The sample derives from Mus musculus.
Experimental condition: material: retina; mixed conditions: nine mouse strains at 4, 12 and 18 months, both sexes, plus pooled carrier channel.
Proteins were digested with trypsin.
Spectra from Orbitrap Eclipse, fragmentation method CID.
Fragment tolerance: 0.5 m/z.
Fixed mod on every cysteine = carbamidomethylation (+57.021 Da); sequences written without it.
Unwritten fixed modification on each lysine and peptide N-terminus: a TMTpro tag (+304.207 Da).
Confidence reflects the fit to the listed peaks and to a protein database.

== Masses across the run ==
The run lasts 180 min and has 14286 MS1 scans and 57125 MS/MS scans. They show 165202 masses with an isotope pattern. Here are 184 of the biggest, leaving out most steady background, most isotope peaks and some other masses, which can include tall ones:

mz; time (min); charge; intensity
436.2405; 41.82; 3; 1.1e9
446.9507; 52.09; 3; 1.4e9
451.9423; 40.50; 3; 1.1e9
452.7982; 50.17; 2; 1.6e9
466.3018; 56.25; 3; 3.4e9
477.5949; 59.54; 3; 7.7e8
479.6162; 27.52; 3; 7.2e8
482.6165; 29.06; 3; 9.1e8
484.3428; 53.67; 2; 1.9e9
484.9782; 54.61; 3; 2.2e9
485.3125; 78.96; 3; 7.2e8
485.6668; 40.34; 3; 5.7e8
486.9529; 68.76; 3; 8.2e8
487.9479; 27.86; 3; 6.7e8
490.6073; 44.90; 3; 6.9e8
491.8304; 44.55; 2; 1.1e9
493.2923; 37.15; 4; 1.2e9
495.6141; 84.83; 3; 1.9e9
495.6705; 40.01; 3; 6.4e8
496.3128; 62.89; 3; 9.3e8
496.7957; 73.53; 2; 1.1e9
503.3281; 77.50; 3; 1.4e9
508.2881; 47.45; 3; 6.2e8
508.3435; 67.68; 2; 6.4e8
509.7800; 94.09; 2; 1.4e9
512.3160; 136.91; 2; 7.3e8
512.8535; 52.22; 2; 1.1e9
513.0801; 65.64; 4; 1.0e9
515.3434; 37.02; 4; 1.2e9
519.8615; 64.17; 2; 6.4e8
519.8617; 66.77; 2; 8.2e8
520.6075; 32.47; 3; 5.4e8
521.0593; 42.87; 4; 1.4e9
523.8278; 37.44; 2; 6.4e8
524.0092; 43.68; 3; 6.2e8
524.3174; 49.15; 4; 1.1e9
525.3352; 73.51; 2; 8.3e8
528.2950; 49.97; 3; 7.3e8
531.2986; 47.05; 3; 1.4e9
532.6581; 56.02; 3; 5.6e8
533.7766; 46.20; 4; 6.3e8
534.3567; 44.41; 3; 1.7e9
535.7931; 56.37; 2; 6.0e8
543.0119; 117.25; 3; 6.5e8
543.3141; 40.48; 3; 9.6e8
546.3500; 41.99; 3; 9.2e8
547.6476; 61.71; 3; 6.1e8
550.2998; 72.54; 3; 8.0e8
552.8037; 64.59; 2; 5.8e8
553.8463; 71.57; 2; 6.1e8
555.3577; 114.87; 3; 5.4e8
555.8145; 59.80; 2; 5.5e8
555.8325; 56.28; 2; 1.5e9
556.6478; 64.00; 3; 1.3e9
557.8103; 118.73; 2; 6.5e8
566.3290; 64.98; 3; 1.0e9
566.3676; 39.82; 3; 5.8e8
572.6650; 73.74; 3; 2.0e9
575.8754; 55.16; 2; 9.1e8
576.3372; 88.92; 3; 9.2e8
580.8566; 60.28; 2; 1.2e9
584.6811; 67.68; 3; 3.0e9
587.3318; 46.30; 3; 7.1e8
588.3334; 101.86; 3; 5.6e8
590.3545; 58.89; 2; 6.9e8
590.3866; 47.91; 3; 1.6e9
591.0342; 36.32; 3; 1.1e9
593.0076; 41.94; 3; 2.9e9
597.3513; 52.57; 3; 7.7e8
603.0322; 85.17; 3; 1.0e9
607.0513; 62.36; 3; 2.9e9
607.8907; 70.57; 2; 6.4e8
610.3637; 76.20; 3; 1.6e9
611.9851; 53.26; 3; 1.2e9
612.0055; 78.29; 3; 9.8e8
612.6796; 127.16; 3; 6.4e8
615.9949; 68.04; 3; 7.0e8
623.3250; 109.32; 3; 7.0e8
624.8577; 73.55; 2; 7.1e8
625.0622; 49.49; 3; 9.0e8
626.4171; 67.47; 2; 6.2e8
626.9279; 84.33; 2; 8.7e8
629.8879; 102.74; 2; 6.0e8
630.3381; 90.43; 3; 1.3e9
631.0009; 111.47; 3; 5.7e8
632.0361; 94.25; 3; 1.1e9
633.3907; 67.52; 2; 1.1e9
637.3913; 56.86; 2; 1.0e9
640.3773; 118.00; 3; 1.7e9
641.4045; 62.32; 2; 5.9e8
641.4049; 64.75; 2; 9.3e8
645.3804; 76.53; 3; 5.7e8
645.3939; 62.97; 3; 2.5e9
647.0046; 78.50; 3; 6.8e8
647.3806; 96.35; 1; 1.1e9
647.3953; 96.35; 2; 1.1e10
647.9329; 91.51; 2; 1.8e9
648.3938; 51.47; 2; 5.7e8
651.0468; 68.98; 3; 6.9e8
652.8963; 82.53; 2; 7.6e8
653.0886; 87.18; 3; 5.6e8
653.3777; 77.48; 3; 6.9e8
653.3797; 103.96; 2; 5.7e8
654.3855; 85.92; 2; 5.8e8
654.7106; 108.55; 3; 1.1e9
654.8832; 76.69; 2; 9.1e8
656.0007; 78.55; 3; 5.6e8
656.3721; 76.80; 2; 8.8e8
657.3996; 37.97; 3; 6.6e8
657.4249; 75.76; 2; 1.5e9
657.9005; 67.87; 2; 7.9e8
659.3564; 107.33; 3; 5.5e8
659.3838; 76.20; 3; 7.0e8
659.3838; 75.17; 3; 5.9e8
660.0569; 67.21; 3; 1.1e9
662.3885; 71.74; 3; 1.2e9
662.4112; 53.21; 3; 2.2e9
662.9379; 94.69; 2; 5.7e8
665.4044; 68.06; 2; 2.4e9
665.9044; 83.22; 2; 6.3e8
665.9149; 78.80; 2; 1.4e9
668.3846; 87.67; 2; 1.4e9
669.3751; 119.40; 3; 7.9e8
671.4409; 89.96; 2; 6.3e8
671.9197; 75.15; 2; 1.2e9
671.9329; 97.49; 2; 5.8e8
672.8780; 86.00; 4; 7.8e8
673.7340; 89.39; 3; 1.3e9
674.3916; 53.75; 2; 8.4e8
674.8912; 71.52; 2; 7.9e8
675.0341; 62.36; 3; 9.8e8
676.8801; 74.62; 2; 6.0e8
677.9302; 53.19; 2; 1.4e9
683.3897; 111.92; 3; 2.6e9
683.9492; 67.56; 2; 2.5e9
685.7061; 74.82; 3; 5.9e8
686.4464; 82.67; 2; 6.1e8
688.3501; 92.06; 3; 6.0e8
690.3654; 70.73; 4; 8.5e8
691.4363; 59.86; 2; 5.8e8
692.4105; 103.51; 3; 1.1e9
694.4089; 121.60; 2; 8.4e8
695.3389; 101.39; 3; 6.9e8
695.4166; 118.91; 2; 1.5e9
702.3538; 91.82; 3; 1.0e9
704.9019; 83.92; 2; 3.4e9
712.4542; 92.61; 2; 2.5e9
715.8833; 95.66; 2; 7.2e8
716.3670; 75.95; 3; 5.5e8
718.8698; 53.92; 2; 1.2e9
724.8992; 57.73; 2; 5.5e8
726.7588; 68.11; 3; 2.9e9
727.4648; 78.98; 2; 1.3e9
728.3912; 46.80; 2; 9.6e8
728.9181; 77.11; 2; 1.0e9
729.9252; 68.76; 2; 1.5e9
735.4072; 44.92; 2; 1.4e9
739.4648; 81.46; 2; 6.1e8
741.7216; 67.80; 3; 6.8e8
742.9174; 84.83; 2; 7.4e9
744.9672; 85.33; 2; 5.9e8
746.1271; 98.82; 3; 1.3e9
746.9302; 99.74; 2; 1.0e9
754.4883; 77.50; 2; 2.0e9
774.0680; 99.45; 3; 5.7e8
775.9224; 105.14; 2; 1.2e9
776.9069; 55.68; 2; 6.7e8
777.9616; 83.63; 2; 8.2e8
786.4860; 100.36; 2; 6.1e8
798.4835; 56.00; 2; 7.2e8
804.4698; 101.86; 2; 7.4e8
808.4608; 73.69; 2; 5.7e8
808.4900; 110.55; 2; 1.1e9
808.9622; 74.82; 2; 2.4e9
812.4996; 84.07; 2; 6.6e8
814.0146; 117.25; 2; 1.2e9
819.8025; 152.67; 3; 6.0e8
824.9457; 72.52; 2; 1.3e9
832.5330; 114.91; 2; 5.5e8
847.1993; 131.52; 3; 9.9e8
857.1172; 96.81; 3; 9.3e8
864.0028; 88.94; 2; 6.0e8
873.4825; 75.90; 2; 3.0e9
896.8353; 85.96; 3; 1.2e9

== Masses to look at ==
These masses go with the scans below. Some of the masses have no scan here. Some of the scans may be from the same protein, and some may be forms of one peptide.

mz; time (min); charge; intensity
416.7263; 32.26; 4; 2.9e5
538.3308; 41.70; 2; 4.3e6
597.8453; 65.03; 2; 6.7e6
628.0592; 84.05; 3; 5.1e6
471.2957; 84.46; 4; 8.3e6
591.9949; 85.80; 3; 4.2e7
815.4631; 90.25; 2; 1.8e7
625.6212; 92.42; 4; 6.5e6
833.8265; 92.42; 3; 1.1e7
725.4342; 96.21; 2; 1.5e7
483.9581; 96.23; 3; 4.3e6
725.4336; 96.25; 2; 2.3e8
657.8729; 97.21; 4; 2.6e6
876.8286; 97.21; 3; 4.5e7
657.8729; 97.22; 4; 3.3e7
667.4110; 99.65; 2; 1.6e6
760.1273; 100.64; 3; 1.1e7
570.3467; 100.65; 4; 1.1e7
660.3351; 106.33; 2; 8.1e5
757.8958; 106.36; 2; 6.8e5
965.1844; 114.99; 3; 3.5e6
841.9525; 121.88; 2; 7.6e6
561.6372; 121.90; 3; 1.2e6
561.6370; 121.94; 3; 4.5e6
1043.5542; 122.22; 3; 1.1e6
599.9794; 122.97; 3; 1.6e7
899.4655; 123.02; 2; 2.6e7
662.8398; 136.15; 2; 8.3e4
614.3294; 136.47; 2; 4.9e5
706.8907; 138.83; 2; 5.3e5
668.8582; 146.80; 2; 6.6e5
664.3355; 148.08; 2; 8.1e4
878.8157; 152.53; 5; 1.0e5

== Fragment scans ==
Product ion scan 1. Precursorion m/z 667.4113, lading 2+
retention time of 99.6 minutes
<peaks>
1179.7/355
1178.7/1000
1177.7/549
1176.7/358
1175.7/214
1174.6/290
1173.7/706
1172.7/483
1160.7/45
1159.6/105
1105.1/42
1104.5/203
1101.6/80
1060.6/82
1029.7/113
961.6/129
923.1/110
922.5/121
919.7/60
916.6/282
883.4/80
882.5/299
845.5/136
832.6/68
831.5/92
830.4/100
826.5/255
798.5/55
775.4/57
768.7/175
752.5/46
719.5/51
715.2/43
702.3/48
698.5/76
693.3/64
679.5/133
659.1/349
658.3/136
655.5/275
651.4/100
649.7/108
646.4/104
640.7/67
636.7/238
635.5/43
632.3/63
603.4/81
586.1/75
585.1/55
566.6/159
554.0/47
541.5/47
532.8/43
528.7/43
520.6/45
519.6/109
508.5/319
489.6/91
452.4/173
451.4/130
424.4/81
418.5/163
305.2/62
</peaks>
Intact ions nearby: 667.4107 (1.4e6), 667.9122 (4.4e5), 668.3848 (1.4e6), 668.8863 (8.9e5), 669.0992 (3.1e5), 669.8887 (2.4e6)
What each peak is: 698.5 y6; 845.5 y7 +F; 916.6 y8 +A; 418.5 b1 +L; 489.6 b2 +A; 636.7 b3 +F; 961.6 b6 +PVE; 1060.6 b7 +V; 1159.6 b8 +V; 658.3 precursor-H2O^2; 1160.7 b8 isotope
Sequence: LAFPVEVVR
Confidence: highly likely
Next best: none found
Source protein: Intraflagellar transport protein 172 homolog (Ift172, Q6VH22)

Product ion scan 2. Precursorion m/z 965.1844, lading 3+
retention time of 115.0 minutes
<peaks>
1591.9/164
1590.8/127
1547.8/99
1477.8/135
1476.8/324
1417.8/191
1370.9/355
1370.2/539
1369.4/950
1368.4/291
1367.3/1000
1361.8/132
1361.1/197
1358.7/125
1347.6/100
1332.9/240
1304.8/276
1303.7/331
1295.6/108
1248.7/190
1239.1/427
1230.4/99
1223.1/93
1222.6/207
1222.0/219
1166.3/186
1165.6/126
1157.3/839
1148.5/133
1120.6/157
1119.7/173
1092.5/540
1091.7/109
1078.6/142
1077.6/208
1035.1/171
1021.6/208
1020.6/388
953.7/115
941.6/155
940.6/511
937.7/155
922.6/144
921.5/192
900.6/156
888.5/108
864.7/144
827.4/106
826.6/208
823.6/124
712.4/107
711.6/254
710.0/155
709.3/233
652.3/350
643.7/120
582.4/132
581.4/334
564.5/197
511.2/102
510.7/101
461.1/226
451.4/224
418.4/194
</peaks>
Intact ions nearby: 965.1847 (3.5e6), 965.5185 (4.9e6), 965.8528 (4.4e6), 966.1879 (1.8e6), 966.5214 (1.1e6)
What each peak is: 451.4 y1 +K; 564.5 y2 +L; 711.6 y3 +F; 826.6 y4 +D; 940.6 y5 +N; 1077.6 y6 +H; 1303.7 y8 +PE; 1417.8 y9 +N; 709.3 y9^2; 823.6 y11^2 +VE; 937.7 y13^2 +VE; 1157.3 y17^2; 1239.1 y18^2 +Y; 418.4 b1 +L; 581.4 b2 +Y; 864.7 b4 +PW; 921.5 b5 +G; 1020.6 b6 +V; 1119.7 b7 +V; 1248.7 b8 +E; 1476.8 b10 +VE; 1590.8 b11 +N; 1092.5 b16^2; 1165.6 b17^2 +F; 1222.0 b18^2 +L; 1091.7 a7; 582.4 b2 isotope; 712.4 y3 isotope; 941.6 y5 isotope; 1021.6 b6 isotope; 1078.6 y6 isotope; 1304.8 y8 isotope; 1477.8 b10 isotope
Sequence: LYPWGVVEVENPEHNDFLK
Confidence: almost certain
Next best: none found
Source protein: Septin-2 (Septin2, P42208)

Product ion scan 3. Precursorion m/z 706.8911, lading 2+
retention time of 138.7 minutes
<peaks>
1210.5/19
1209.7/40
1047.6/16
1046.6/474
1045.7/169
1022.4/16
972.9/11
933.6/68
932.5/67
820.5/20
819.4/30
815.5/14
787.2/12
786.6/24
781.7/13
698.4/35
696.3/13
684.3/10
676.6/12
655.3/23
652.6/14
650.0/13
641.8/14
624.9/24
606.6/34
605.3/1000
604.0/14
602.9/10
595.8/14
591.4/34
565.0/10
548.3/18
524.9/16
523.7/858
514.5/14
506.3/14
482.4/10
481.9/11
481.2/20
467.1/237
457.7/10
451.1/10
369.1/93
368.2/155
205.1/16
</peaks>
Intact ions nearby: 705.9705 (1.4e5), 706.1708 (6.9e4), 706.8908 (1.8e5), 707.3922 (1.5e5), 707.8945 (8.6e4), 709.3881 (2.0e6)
What each peak is: 368.2 y2 +YW; 591.4 b3 +SQA; 819.4 b5 +ID; 932.5 b6 +L; 1045.7 b7 +L; 820.5 b5 isotope
Sequence: SQAIDLLYW
Confidence: more likely than not
Next best: none found
Source protein: Reticulon (Rtn1, A3QM89), if the peptide is right

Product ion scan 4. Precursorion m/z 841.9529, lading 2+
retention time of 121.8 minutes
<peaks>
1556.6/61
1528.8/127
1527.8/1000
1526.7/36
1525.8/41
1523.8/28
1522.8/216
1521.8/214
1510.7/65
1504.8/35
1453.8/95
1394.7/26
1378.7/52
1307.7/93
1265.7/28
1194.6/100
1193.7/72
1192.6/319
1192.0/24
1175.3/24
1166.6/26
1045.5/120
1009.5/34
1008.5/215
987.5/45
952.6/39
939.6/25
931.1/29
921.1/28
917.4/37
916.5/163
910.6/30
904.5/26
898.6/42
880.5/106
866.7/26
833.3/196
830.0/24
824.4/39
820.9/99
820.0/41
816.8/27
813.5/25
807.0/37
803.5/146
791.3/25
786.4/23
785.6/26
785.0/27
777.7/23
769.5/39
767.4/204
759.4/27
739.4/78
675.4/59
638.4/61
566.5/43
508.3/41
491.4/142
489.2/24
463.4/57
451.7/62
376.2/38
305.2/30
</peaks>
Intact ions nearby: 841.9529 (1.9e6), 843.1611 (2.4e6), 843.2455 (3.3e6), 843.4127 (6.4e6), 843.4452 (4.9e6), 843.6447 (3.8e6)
What each peak is: 376.2 y3 +SNR; 489.2 y4 +I; 675.4 y5 +W; 803.5 y6 +Q; 916.5 y7 +I; 1045.5 y8 +E; 1192.6 y9 +F; 491.4 b1 +W; 638.4 b2 +F; 767.4 b3 +E; 880.5 b4 +I; 1008.5 b5 +Q; 1194.6 b6 +W; 1307.7 b7 +I; 1394.7 b8 +S; 898.6 y7-H2O; 463.4 a1; 739.4 a3; 1166.6 a6; 917.4 y7 isotope; 1009.5 b5 isotope; 1193.7 y9 isotope
Sequence: WFEIQWISNR
Confidence: almost certain
Next best: none found
Source protein: Peripherin-2 (Prph2, P15499)

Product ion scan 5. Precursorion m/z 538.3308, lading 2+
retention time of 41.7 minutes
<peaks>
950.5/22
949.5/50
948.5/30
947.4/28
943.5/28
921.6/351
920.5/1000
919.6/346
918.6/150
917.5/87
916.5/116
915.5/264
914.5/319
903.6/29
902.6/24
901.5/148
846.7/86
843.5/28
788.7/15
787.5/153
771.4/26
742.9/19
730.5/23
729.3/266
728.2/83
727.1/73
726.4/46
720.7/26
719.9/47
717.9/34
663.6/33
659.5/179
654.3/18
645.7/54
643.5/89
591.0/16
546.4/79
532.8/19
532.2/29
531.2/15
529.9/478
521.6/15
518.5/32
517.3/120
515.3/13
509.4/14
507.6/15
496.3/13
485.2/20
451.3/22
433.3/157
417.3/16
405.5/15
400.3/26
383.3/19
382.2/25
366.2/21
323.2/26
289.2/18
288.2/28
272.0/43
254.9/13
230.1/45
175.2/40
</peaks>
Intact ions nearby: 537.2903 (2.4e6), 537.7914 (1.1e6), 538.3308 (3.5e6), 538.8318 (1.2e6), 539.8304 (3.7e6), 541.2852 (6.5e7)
What each peak is: 175.2 y1 +R; 643.5 y6; 433.3 b1 +Q; 546.4 b2 +L; 659.5 b3 +I; 787.5 b4 +Q; 901.5 b6 +GG; 400.3 y4-NH3; 902.6 b6 isotope
Sequence: QLIQGGR
Confidence: highly likely
Next best: none found
Source protein: Mitochondrial pyruvate carrier 1 (Mpc1, P63030)

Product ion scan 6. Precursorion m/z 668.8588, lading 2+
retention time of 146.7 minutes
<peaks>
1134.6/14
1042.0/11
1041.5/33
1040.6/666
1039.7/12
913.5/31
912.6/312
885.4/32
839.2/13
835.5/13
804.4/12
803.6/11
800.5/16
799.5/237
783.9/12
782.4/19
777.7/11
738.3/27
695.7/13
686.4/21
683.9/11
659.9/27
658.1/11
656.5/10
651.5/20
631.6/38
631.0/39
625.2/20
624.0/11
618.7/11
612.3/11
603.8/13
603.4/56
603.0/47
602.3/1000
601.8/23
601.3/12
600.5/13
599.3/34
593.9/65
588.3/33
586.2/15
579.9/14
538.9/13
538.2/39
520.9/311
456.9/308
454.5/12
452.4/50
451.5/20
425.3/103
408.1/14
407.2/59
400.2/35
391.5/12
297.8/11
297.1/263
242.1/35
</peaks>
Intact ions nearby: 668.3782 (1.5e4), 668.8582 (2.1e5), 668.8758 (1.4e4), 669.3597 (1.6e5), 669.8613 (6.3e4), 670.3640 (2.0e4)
What each peak is: 297.1 y2 +YD; 425.3 y3 +Q; 538.2 y4 +L; 738.3 y6 +SL; 885.4 y7 +F; 452.4 b1 +F; 599.3 b2 +F; 686.4 b3 +S; 799.5 b4 +L; 912.6 b5 +L; 1040.6 b6 +Q; 407.2 y3-H2O; 659.9 precursor-H2O^2; 600.5 b2 isotope; 800.5 b4 isotope; 913.5 b5 isotope; 1041.5 b6 isotope
Sequence: FFSLLQYD
Confidence: almost certain
Next best: none found
Source protein: Adenine phosphoribosyltransferase (Aprt, P08030)

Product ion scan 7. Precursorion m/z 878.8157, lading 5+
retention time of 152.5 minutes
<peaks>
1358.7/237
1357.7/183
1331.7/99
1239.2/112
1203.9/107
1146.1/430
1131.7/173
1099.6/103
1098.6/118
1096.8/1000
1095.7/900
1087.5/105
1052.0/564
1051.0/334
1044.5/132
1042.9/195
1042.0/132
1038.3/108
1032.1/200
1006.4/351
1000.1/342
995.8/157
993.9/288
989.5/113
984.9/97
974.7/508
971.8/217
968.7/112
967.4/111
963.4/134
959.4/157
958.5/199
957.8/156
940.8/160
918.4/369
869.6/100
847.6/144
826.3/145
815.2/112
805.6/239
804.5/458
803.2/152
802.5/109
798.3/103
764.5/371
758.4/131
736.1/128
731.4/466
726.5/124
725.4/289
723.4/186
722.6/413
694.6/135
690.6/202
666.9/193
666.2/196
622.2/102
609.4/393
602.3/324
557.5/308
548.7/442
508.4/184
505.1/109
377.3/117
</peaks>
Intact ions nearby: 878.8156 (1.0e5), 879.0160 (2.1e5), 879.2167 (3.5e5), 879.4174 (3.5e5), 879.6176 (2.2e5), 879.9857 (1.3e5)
What each peak is: 377.3 y3 +MAR; 508.4 y4 +M; 609.4 y5 +T; 722.6 y6 +L; 869.6 y7 +F; 1095.7 y9 +PE; 548.7 y9^2; 1357.7 y11 +DF; 736.1 y12^2 +I; 815.2 y14^2 +GT; 993.9 y18^2; 1051.0 y19^2 +D; 690.6 b4; 804.5 b5 +N; 1131.7 b8 +PTE; 1331.7 b10 +AE; 974.7 a7 or b15^2; 723.4 y6 isotope; 805.6 b5 isotope
Sequence: SLGQNPTEAELQDM(+15.99)INEVDADGNGTIDFPEFLTMMAR
Confidence: almost certain
Next best: none found
Source protein: Calmodulin-1 (Calm1, P0DP26)

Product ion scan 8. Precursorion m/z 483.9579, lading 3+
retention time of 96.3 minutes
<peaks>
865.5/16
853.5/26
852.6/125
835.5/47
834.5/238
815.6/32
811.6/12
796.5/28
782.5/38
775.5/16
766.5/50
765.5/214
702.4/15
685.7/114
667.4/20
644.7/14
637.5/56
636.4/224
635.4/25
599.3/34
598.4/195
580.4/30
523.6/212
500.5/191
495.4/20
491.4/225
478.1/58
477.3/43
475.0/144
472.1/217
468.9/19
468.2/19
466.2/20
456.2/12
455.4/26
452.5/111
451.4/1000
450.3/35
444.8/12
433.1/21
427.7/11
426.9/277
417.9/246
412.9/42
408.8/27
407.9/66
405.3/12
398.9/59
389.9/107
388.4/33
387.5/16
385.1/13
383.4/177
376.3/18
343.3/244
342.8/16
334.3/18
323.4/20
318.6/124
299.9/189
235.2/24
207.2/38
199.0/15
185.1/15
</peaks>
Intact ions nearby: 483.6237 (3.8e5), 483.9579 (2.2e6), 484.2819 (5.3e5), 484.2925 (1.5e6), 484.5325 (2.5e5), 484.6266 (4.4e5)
What each peak is: 451.4 y1 +K; 598.4 y2 +F; 299.9 y2^2; 685.7 y3 +S; 343.3 y3^2; 407.9 y4^2 +E; 636.4 b3 +AFL; 765.5 b4 +E; 383.4 b4^2; 852.6 b5 +S; 426.9 b5^2; 500.5 b6^2 +F; 580.4 y2-H2O; 667.4 y3-H2O; 834.5 b5-H2O; 417.9 b5-H2O^2; 491.4 b6-H2O^2; 495.4 a2; 452.5 y1 isotope; 599.3 y2 isotope; 637.5 b3 isotope; 766.5 b4 isotope; 835.5 b5-H2O isotope; 853.5 b5 isotope
Sequence: AFLESFK
Confidence: almost certain
Next best: none found
Source protein: Peripherin-2 (Prph2, P15499)

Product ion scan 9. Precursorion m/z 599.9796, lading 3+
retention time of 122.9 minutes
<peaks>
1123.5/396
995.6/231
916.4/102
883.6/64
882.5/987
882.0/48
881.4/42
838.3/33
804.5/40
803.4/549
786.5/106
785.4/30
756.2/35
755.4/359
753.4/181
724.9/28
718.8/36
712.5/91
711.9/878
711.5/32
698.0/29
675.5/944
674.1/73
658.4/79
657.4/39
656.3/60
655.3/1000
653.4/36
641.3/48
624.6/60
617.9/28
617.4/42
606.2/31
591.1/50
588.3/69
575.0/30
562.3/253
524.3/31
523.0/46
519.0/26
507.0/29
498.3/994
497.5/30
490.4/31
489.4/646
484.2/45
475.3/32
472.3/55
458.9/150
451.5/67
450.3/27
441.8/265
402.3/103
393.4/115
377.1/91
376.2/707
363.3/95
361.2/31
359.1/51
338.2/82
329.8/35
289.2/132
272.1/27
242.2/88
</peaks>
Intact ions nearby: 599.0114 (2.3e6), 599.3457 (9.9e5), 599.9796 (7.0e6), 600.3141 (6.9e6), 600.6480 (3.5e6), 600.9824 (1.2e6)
Compared with scan 4, this peptide measures about 115.03 Da heavier. Recurring here: scan 4's y3, y4, y5, y6 and y7. Moved by the same mass: that scan's b1 to 606.2 (b2 here), b2 to 753.4 (b3 here), b3 to 882.5 (b4 here), b4 to 995.6 (b5 here), b5 to 1123.5 (b6 here).
What each peak is: 289.2 y2 +NR; 376.2 y3 +S; 489.4 y4 +I; 675.5 y5 +W; 338.2 y5^2; 803.4 y6 +Q; 402.3 y6^2; 916.4 y7 +I; 458.9 y7^2; 606.2 b2 +DW; 753.4 b3 +F; 882.5 b4 +E; 441.8 b4^2; 995.6 b5 +I; 498.3 b5^2; 1123.5 b6 +Q; 562.3 b6^2; 655.3 b7^2 +W; 711.9 b8^2 +I; 755.4 b9^2 +S; 472.3 y4-NH3; 786.5 y6-NH3; 393.4 y6-H2O^2; 377.1 y3 isotope; 490.4 y4 isotope; 804.5 y6 isotope; 883.6 b4 isotope
Sequence: DWFEIQWISNR
Confidence: almost certain
Next best: none found
Source protein: Peripherin-2 (Prph2, P15499)

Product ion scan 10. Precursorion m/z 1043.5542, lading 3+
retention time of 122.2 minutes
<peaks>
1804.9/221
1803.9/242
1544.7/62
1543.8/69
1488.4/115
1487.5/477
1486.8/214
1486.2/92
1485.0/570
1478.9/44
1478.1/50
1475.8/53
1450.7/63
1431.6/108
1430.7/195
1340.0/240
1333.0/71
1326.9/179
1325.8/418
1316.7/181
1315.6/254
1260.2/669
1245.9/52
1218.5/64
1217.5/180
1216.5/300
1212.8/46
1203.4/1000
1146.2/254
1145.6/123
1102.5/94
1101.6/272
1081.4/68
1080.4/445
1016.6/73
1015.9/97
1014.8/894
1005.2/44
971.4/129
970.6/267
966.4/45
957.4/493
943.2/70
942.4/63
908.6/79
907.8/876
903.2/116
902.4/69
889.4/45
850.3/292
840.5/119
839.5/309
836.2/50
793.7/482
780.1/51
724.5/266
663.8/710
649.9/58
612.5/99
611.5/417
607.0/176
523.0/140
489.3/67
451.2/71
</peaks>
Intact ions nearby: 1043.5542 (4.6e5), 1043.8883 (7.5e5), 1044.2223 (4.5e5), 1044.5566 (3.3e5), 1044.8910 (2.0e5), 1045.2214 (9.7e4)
What each peak is: 451.2 y1 +K; 611.5 y2 +C; 724.5 y3 +I; 839.5 y4 +D; 970.6 y5 +M; 1101.6 y6 +M; 1216.5 y7 +D; 1315.6 y8 +V; 1430.7 y9 +D; 1543.8 y10 +L; 1803.9 y12 +PY; 902.4 y12^2; 1333.0 y17^2; 523.0 b3^2 +CFK; 1212.8 b5 +PA; 607.0 b5^2; 1325.8 b6 +L; 663.8 b6^2; 793.7 b8^2 +PY; 850.3 b9^2 +L; 907.8 b10^2 +D; 957.4 b11^2 +V; 1014.8 b12^2 +D; 1080.4 b13^2 +M; 1145.6 b14^2 +M; 1203.4 b15^2 +D; 1340.0 b17^2 +IC; 1016.6 a3; 612.5 y2 isotope; 840.5 y4 isotope; 971.4 y5 isotope; 1102.5 y6 isotope; 1217.5 y7 isotope; 1316.7 y8 isotope; 1326.9 b6 isotope; 1431.6 y9 isotope; 1544.7 y10 isotope; 1804.9 y12 isotope
Sequence: CFKPALPYLDVDMMDICK
Confidence: almost certain
Next best: none found
Source protein: COP9 signalosome complex subunit 3 (Cops3, O88543)

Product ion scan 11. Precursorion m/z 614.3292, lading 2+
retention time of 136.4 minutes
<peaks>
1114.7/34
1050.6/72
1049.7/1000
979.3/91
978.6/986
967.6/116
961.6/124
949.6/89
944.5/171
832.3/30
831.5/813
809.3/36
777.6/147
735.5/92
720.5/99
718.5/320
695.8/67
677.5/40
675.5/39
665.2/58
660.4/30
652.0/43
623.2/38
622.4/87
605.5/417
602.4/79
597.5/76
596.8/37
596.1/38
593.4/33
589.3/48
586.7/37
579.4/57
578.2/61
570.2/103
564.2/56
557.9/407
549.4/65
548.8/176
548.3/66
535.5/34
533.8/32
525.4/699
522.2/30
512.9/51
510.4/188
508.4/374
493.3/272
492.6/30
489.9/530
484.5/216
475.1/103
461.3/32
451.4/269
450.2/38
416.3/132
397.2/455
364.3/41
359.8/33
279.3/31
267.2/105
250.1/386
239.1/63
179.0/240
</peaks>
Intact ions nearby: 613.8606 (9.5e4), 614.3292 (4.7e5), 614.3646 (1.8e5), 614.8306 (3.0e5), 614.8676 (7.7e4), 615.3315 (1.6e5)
What each peak is: 179.0 y1 +C; 250.1 y2 +A; 397.2 y3 +F; 510.4 y4 +L; 809.3 y6 +WL; 718.5 b3 +NWL; 831.5 b4 +L; 978.6 b5 +F; 1049.7 b6 +A; 961.6 b5-NH3; 605.5 precursor-H2O^2; 832.3 b4 isotope; 1050.6 b6 isotope
Sequence: NWLLFAC
Confidence: almost certain
Next best: none found
Source protein: Mitochondrial pyruvate carrier 1 (Mpc1, P63030)

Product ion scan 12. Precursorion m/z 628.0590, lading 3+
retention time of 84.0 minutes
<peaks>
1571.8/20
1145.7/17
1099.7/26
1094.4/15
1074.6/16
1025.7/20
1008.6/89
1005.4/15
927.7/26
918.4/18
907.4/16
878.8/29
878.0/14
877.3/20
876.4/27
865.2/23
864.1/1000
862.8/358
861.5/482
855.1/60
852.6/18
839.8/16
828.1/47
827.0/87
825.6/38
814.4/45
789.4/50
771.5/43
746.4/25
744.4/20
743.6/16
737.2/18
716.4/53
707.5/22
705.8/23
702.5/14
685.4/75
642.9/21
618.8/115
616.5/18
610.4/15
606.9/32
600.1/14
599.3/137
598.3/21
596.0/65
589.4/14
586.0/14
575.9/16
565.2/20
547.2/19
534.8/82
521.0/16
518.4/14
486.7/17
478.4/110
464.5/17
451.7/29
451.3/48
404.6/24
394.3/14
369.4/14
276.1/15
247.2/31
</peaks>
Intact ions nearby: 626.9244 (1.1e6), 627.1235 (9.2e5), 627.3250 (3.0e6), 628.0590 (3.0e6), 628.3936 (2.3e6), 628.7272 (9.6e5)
Against scan 8, the neutral mass is about 432.30 Da heavier. Recurring here: scan 8's y1, y2 and y3. Shifted by that mass, divided by the ion's charge: scan 8's b4^2 to 599.3 (b5^2 here), b5^2 to 642.9 (b6^2 here), b6^2 to 716.4 (b7^2 here).
What each peak is: 451.3 y1 +K; 598.3 y2 +F; 685.4 y3 +S; 814.4 y4 +E; 1074.6 y6 +FL; 478.4 b3^2 +KAF; 534.8 b4^2 +L; 599.3 b5^2 +E; 642.9 b6^2 +S; 716.4 b7^2 +F; 707.5 b7-H2O^2
Sequence: KAFLESFK
Confidence: highly likely
Next best: none found
Source protein: Peripherin-2 (Prph2, P15499)

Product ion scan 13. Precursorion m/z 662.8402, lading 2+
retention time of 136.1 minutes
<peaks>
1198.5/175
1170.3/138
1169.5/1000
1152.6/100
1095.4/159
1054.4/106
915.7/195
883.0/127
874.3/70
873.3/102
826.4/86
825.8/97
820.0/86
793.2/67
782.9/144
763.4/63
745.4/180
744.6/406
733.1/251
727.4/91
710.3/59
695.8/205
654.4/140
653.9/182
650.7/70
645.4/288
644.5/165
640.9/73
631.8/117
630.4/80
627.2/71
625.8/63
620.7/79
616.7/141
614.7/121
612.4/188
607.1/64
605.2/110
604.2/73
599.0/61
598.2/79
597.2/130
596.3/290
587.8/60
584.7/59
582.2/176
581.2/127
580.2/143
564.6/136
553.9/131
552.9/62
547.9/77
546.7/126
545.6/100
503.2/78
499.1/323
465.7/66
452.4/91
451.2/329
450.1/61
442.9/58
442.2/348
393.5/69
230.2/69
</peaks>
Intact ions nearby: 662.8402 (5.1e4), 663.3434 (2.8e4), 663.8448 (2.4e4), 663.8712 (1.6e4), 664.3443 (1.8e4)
What each peak is: no ion series assigned
Sequence: no peptide assigned

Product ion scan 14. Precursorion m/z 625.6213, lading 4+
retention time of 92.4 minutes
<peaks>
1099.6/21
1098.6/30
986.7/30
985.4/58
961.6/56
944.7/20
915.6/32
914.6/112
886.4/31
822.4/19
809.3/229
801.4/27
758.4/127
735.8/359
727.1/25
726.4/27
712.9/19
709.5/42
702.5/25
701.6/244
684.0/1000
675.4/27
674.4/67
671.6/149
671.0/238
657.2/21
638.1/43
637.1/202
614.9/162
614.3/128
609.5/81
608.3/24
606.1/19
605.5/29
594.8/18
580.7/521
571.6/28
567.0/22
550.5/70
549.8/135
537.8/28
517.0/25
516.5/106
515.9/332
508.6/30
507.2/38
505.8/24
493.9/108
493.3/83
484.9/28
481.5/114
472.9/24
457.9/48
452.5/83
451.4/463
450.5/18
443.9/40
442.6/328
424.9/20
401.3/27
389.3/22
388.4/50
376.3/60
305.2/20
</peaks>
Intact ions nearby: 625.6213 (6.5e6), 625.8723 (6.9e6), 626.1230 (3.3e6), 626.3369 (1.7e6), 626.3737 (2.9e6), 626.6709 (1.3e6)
What each peak is: 451.4 y1 +K; 442.6 y2^2 +K; 515.9 y3^2 +F; 580.7 y4^2 +E; 637.1 y5^2 +I; 701.6 y6^2 +E; 758.4 y7^2 +L; 609.5 y10^3 +PDV; 376.3 b1 +A; 674.4 b4 +PNS; 886.4 b6 +PD; 985.4 b7 +V; 493.3 b7^2; 1098.6 b8 +L; 549.8 b8^2; 614.3 b9^2 +E; 671.0 b10^2 +I; 735.8 b11^2 +E; 809.3 b12^2 +F; 452.5 y1 isotope; 675.4 b4 isotope; 1099.6 b8 isotope
Sequence: APNSPDVLEIEFKK
Confidence: almost certain
Next best: none found
Source protein: Argininosuccinate synthase (Ass1, P16460)

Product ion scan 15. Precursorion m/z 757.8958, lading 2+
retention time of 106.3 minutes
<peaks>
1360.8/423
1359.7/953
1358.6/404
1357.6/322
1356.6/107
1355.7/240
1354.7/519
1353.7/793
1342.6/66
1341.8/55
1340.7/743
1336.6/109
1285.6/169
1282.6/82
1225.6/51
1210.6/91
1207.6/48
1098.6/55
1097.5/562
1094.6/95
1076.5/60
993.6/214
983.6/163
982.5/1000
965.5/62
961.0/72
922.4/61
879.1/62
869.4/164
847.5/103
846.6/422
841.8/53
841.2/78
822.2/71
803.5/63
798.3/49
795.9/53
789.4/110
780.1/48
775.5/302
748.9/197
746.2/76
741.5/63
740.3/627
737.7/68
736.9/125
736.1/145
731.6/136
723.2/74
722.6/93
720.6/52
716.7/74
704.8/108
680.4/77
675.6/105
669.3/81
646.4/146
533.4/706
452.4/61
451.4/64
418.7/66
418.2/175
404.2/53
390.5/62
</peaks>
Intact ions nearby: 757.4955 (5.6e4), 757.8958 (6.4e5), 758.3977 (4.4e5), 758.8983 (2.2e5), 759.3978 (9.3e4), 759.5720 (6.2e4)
What each peak is: 669.3 y5; 740.3 y6 +A; 869.4 y7 +E; 982.5 y8 +I; 1097.5 y9 +D; 418.2 b1 +L; 533.4 b2 +D; 646.4 b3 +I; 775.5 b4 +E; 846.6 b5 +A; 993.6 b6 +F; 1094.6 b7 +T; 1225.6 b8 +M; 1340.7 b9 +D; 404.2 y3-NH3; 965.5 y8-NH3; 748.9 precursor-H2O^2; 741.5 y6 isotope; 847.5 b5 isotope; 983.6 y8 isotope; 1098.6 y9 isotope; 1341.8 b9 isotope
Sequence: LDIEAFTMDR
Confidence: almost certain
Next best: none found
Source protein: Argininosuccinate synthase (Ass1, P16460)

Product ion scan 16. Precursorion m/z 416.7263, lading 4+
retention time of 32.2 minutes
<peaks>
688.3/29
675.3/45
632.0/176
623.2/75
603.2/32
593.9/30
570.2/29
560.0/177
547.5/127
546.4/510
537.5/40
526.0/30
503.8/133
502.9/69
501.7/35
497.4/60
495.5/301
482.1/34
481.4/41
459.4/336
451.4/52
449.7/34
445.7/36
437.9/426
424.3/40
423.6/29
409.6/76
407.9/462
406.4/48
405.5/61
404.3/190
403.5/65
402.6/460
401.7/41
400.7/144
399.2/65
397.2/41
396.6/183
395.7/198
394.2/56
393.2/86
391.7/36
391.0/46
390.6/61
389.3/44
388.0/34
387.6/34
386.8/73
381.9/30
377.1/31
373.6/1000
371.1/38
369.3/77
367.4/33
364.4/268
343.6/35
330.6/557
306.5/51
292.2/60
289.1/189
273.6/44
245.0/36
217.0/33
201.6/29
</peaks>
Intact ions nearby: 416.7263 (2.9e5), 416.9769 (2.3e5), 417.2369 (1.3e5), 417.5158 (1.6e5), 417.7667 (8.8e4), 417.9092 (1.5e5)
What each peak is: 289.1 y2 +NR; 459.4 y4 +GL; 546.4 y5 +S; 395.7 y7^2 +DE; 437.9 b4^2; 495.5 b5^2 +D; 330.6 b5^3; 560.0 b6^2 +E; 373.6 b6^3; 632.0 b8^2 +SG; 547.5 y5 isotope
Sequence: RYLHDESGLNR
Confidence: almost certain
Next best: none found
Source protein: Septin-2 (Septin2, P42208)

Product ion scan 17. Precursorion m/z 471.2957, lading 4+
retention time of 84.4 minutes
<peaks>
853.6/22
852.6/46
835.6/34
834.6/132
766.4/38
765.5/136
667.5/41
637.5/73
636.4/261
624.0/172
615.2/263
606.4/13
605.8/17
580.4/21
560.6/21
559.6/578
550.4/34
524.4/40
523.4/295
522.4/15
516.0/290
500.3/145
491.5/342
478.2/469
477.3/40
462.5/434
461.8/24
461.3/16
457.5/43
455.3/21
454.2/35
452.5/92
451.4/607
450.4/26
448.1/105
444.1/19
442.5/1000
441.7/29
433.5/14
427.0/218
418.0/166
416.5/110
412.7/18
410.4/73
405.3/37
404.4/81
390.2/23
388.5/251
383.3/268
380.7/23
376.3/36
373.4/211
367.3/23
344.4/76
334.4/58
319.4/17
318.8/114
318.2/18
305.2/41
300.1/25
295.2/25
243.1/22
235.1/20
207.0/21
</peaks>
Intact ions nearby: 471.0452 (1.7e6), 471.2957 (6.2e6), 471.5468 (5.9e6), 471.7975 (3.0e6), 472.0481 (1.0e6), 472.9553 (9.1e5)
Relative to scan 8, this peptide measures about 432.30 Da heavier. Recurring here: scan 8's b3, b4, b4^2, b5, b5^2, b6^2 and y1. Moved by the same mass, divided by the ion's charge: that scan's y2^2 to 516.0 (y3^2 here), y3^2 to 559.6 (y4^2 here), y4^2 to 624.0 (y5^2 here).
What each peak is: 451.4 y1 +K; 442.5 y2^2 +K; 516.0 y3^2 +F; 559.6 y4^2 +S; 373.4 y4^3; 624.0 y5^2 +E; 416.5 y5^3; 376.3 b1 +A; 523.4 b2 +F; 636.4 b3 +L; 318.8 b3^2; 765.5 b4 +E; 383.3 b4^2; 852.6 b5 +S; 427.0 b5^2; 500.3 b6^2 +F; 418.0 b5-H2O^2; 491.5 b6-H2O^2; 452.5 y1 isotope; 524.4 b2 isotope; 637.5 b3 isotope; 766.4 b4 isotope; 853.6 b5 isotope
Sequence: AFLESFKK
Confidence: almost certain
Next best: none found
Source protein: Peripherin-2 (Prph2, P15499)

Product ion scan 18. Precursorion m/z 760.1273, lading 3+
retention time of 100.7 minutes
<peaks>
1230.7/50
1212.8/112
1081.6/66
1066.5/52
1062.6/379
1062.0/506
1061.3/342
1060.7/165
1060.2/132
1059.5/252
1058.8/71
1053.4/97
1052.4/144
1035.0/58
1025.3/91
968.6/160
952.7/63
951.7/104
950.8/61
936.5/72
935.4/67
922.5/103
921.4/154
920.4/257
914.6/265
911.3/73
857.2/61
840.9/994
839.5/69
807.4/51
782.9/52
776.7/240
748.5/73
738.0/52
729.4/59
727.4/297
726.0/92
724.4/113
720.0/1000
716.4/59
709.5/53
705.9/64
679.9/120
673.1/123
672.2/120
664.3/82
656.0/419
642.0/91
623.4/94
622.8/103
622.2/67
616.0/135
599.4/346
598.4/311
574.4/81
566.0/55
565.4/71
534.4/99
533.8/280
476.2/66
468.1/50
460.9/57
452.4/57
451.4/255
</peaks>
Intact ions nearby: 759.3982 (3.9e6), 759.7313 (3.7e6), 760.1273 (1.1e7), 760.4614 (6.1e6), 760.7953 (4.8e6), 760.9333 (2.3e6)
What each peak is: 451.4 y1 +K; 598.4 y2 +F; 727.4 y3 +E; 968.6 y5 +QI; 1081.6 y6 +L; 1212.8 y7 +M; 664.3 y8^2 +D; 951.7 b3 +KTI; 533.8 b4^2 +D; 599.4 b5^2 +M; 656.0 b6^2 +L; 720.0 b7^2 +Q; 776.7 b8^2 +I; 840.9 b9^2 +E; 914.6 b10^2 +F; 452.4 y1 isotope; 952.7 b3 isotope
Sequence: KTIDMLQIEFK
Confidence: almost certain
Next best: none found
Source protein: Peripherin-2 (Prph2, P15499)

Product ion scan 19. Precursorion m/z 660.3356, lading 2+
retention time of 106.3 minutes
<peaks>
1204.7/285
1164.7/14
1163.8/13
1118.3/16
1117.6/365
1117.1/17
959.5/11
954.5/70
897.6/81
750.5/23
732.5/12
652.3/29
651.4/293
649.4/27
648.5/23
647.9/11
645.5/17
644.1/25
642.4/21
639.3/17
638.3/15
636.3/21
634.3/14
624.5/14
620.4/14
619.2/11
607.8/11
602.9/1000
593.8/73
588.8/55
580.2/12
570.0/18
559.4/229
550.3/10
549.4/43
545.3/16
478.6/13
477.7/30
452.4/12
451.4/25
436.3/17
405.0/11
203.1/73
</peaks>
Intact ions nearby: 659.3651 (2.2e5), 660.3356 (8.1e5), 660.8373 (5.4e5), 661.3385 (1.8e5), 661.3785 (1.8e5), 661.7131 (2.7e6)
What each peak is: 203.1 y2 +SP; 549.4 b2 +ML; 636.3 b3 +S; 750.5 b5 +GG; 897.6 b6 +F; 954.5 b7 +G; 1117.6 b8 +Y; 1204.7 b9 +S; 651.4 precursor-H2O^2; 550.3 b2 isotope
Sequence: MLSGGFGYSP
Confidence: almost certain
Next best: none found
Source protein: Myeloid leukemia factor 2 (Mlf2, Q99KX1)

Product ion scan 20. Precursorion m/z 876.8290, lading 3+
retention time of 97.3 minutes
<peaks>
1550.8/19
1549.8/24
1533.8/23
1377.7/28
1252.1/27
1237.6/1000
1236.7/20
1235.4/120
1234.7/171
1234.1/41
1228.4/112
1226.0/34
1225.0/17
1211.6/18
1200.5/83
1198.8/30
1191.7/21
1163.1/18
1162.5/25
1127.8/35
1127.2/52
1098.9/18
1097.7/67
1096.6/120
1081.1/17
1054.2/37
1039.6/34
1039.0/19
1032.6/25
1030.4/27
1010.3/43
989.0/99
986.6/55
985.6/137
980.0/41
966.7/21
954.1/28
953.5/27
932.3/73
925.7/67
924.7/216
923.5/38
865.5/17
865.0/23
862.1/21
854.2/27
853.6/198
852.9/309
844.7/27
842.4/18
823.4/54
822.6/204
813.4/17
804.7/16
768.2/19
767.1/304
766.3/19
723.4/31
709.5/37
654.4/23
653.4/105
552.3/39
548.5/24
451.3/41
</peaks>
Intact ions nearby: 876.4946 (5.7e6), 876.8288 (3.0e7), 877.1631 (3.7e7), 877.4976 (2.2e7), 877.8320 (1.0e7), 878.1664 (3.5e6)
What each peak is: 451.3 y1 +K; 552.3 y2 +T; 653.4 y3 +T; 924.7 y6 +GTI; 1039.6 y7 +D; 1096.6 y8 +G; 1211.6 y9 +D; 822.6 y10^2 +K; 953.5 y12^2 +FD; 1010.3 y13^2 +L; 1127.2 y15^2 +FS; 723.4 b4; 985.6 b6 +FD; 709.5 b7^2 +K; 767.1 b8^2 +D; 852.9 b10^2 +GD; 932.3 b12^2 +GT; 989.0 b13^2 +I; 654.4 y3 isotope; 925.7 y6 isotope; 986.6 b6 isotope; 1097.7 y8 isotope
Sequence: AFSLFDKDGDGTITTK
Confidence: almost certain
Next best: none found
Source protein: Calmodulin-1 (Calm1, P0DP26)

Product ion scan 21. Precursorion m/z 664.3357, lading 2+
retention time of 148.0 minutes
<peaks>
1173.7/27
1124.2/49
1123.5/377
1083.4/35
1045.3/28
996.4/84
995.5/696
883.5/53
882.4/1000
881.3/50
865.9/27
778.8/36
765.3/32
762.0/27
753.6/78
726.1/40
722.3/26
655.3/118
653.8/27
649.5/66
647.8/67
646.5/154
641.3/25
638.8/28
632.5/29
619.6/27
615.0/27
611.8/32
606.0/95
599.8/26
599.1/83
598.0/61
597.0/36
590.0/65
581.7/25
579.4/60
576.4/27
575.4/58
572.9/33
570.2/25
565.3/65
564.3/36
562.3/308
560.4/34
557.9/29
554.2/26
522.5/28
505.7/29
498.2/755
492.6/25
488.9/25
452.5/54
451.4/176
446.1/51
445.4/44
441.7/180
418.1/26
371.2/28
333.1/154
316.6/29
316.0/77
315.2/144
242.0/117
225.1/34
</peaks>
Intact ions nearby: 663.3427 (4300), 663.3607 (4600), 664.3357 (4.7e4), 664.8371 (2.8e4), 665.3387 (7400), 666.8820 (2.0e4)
Compared with scan 9, the neutral mass is about 470.26 Da lighter. Shared peaks include scan 9's b2, b4, b5 and b6. Moved by the same mass: that scan's y6 to 333.1 (y2 here), y7 to 446.1 (y3 here).
What each peak is: 333.1 y2 +QW; 446.1 y3 +I; 722.3 y5 +FE; 606.0 b2 +DW; 882.4 b4 +FE; 995.5 b5 +I; 1123.5 b6 +Q; 315.2 y2-H2O; 655.3 precursor-H2O^2; 883.5 b4 isotope; 996.4 b5 isotope
Sequence: DWFEIQW
Confidence: almost certain
Next best: none found
Source protein: Peripherin-2 (Prph2, P15499)

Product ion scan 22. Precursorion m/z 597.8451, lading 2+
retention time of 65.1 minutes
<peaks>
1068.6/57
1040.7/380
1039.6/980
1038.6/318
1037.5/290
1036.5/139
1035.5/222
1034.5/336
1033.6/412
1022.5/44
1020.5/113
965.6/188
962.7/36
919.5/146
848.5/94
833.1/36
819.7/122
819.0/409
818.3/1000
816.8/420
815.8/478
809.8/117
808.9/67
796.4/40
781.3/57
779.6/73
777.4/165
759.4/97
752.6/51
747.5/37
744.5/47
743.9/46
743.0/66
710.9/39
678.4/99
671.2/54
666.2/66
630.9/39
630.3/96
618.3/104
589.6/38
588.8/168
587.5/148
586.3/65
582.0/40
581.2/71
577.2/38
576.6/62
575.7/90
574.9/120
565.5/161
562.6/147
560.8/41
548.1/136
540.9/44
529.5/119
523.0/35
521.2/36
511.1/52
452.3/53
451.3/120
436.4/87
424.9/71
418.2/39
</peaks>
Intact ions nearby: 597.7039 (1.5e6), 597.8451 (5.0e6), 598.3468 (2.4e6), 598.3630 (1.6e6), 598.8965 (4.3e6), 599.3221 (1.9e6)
What each peak is: 418.2 y4; 630.3 y6 +LV; 759.4 y7 +E; 436.4 b1 +M; 565.5 b2 +E; 678.4 b3 +L; 777.4 b4 +V; 848.5 b5 +A; 919.5 b6 +A; 1020.5 b7 +T; 588.8 precursor-H2O^2
Sequence: MELVAATR
Confidence: highly likely
Next best: none found
Source protein: Protein tweety homolog 1 (Ttyh1, Q9D3A9)

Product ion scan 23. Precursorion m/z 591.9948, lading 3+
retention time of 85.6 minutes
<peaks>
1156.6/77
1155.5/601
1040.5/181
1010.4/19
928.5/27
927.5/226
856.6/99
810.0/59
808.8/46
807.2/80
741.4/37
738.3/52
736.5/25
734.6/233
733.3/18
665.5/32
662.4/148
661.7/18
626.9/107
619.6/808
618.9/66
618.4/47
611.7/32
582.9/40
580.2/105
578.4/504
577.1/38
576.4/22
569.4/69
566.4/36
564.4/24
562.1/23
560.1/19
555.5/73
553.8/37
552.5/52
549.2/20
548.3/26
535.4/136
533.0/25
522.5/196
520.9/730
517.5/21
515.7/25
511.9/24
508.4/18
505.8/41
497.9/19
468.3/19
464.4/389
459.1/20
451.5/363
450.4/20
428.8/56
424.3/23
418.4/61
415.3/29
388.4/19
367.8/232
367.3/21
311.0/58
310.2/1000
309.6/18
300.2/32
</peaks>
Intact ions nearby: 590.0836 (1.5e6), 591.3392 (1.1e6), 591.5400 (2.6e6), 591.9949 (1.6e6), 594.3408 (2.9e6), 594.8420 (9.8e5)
What each peak is: 451.5 y1 +K; 522.5 y2 +A; 619.6 y3 +P; 734.6 y4 +D; 367.8 y4^2; 424.3 y5^2 +L; 517.5 y7^2 +DA; 418.4 b1 +I; 741.4 b3 +CY; 856.6 b4 +D; 927.5 b5 +A; 464.4 b5^2; 1040.5 b6 +L; 520.9 b6^2; 1155.5 b7 +D; 626.9 b8^2 +P; 662.4 b9^2 +A; 578.4 b2 or b7^2; 928.5 b5 isotope; 1156.6 b7 isotope
Sequence: ICYDALDPAK
Confidence: almost certain
Next best: none found
Source protein: Peripherin-2 (Prph2, P15499)

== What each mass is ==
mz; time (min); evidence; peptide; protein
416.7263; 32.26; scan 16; RYLHDESGLNR; Septin2
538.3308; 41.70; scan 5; QLIQGGR; Mpc1
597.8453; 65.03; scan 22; MELVAATR; Ttyh1
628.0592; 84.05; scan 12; KAFLESFK; Prph2
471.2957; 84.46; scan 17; AFLESFKK; Prph2
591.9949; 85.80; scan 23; ICYDALDPAK; Prph2
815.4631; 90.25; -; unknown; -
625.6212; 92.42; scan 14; APNSPDVLEIEFKK; Ass1
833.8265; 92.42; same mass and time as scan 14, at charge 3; APNSPDVLEIEFKK; Ass1
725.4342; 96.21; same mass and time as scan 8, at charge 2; AFLESFK; Prph2
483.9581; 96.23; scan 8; AFLESFK; Prph2
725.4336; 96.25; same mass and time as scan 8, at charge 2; AFLESFK; Prph2
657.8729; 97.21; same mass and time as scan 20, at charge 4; AFSLFDKDGDGTITTK; Calm1
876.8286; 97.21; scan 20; AFSLFDKDGDGTITTK; Calm1
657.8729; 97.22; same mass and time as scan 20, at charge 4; AFSLFDKDGDGTITTK; Calm1
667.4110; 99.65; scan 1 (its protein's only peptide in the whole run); LAFPVEVVR; Ift172 (rests on one peptide)
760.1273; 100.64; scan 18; KTIDMLQIEFK; Prph2
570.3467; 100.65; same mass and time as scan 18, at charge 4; KTIDMLQIEFK; Prph2
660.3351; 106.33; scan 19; MLSGGFGYSP; Mlf2
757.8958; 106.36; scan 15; LDIEAFTMDR; Ass1
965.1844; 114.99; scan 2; LYPWGVVEVENPEHNDFLK; Septin2
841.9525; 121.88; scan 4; WFEIQWISNR; Prph2
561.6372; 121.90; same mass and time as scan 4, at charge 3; WFEIQWISNR; Prph2
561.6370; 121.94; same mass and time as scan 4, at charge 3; WFEIQWISNR; Prph2
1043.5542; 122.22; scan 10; CFKPALPYLDVDMMDICK; Cops3
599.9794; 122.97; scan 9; DWFEIQWISNR; Prph2
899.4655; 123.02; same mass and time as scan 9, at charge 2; DWFEIQWISNR; Prph2
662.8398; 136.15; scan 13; unknown; -
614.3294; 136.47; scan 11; NWLLFAC; Mpc1
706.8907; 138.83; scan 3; SQAIDLLYW (uncertain); Rtn1, if the peptide is right
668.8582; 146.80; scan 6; FFSLLQYD; Aprt
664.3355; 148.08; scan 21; DWFEIQW; Prph2
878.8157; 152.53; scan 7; SLGQNPTEAELQDM(+15.99)INEVDADGNGTIDFPEFLTMMAR; Calm1

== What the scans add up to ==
- Scans 2 and 16: 2 peptides of Septin-2 (Septin2, P42208). These scans cover residues 128-138 and 257-275 of its 361 residues.
- Scans 4, 8, 9, 12, 17, 18, 21 and 23: 8 peptides of Peripherin-2 (Prph2, P15499). These scans cover residues 81-90, 154-164, 173-183 and 317-325 of its 346 residues.
- Scans 5 and 11: 2 peptides of Mitochondrial pyruvate carrier 1 (Mpc1, P63030). These scans cover residues 77-83 and 91-97 of its 109 residues.
- Scans 7 and 20: 2 peptides of Calmodulin-1 (Calm1, P0DP26). These scans cover residues 16-31 and 39-75 of its 149 residues.
- Scans 14 and 15: 2 peptides of Argininosuccinate synthase (Ass1, P16460). These scans cover residues 216-229 and 295-304 of its 412 residues.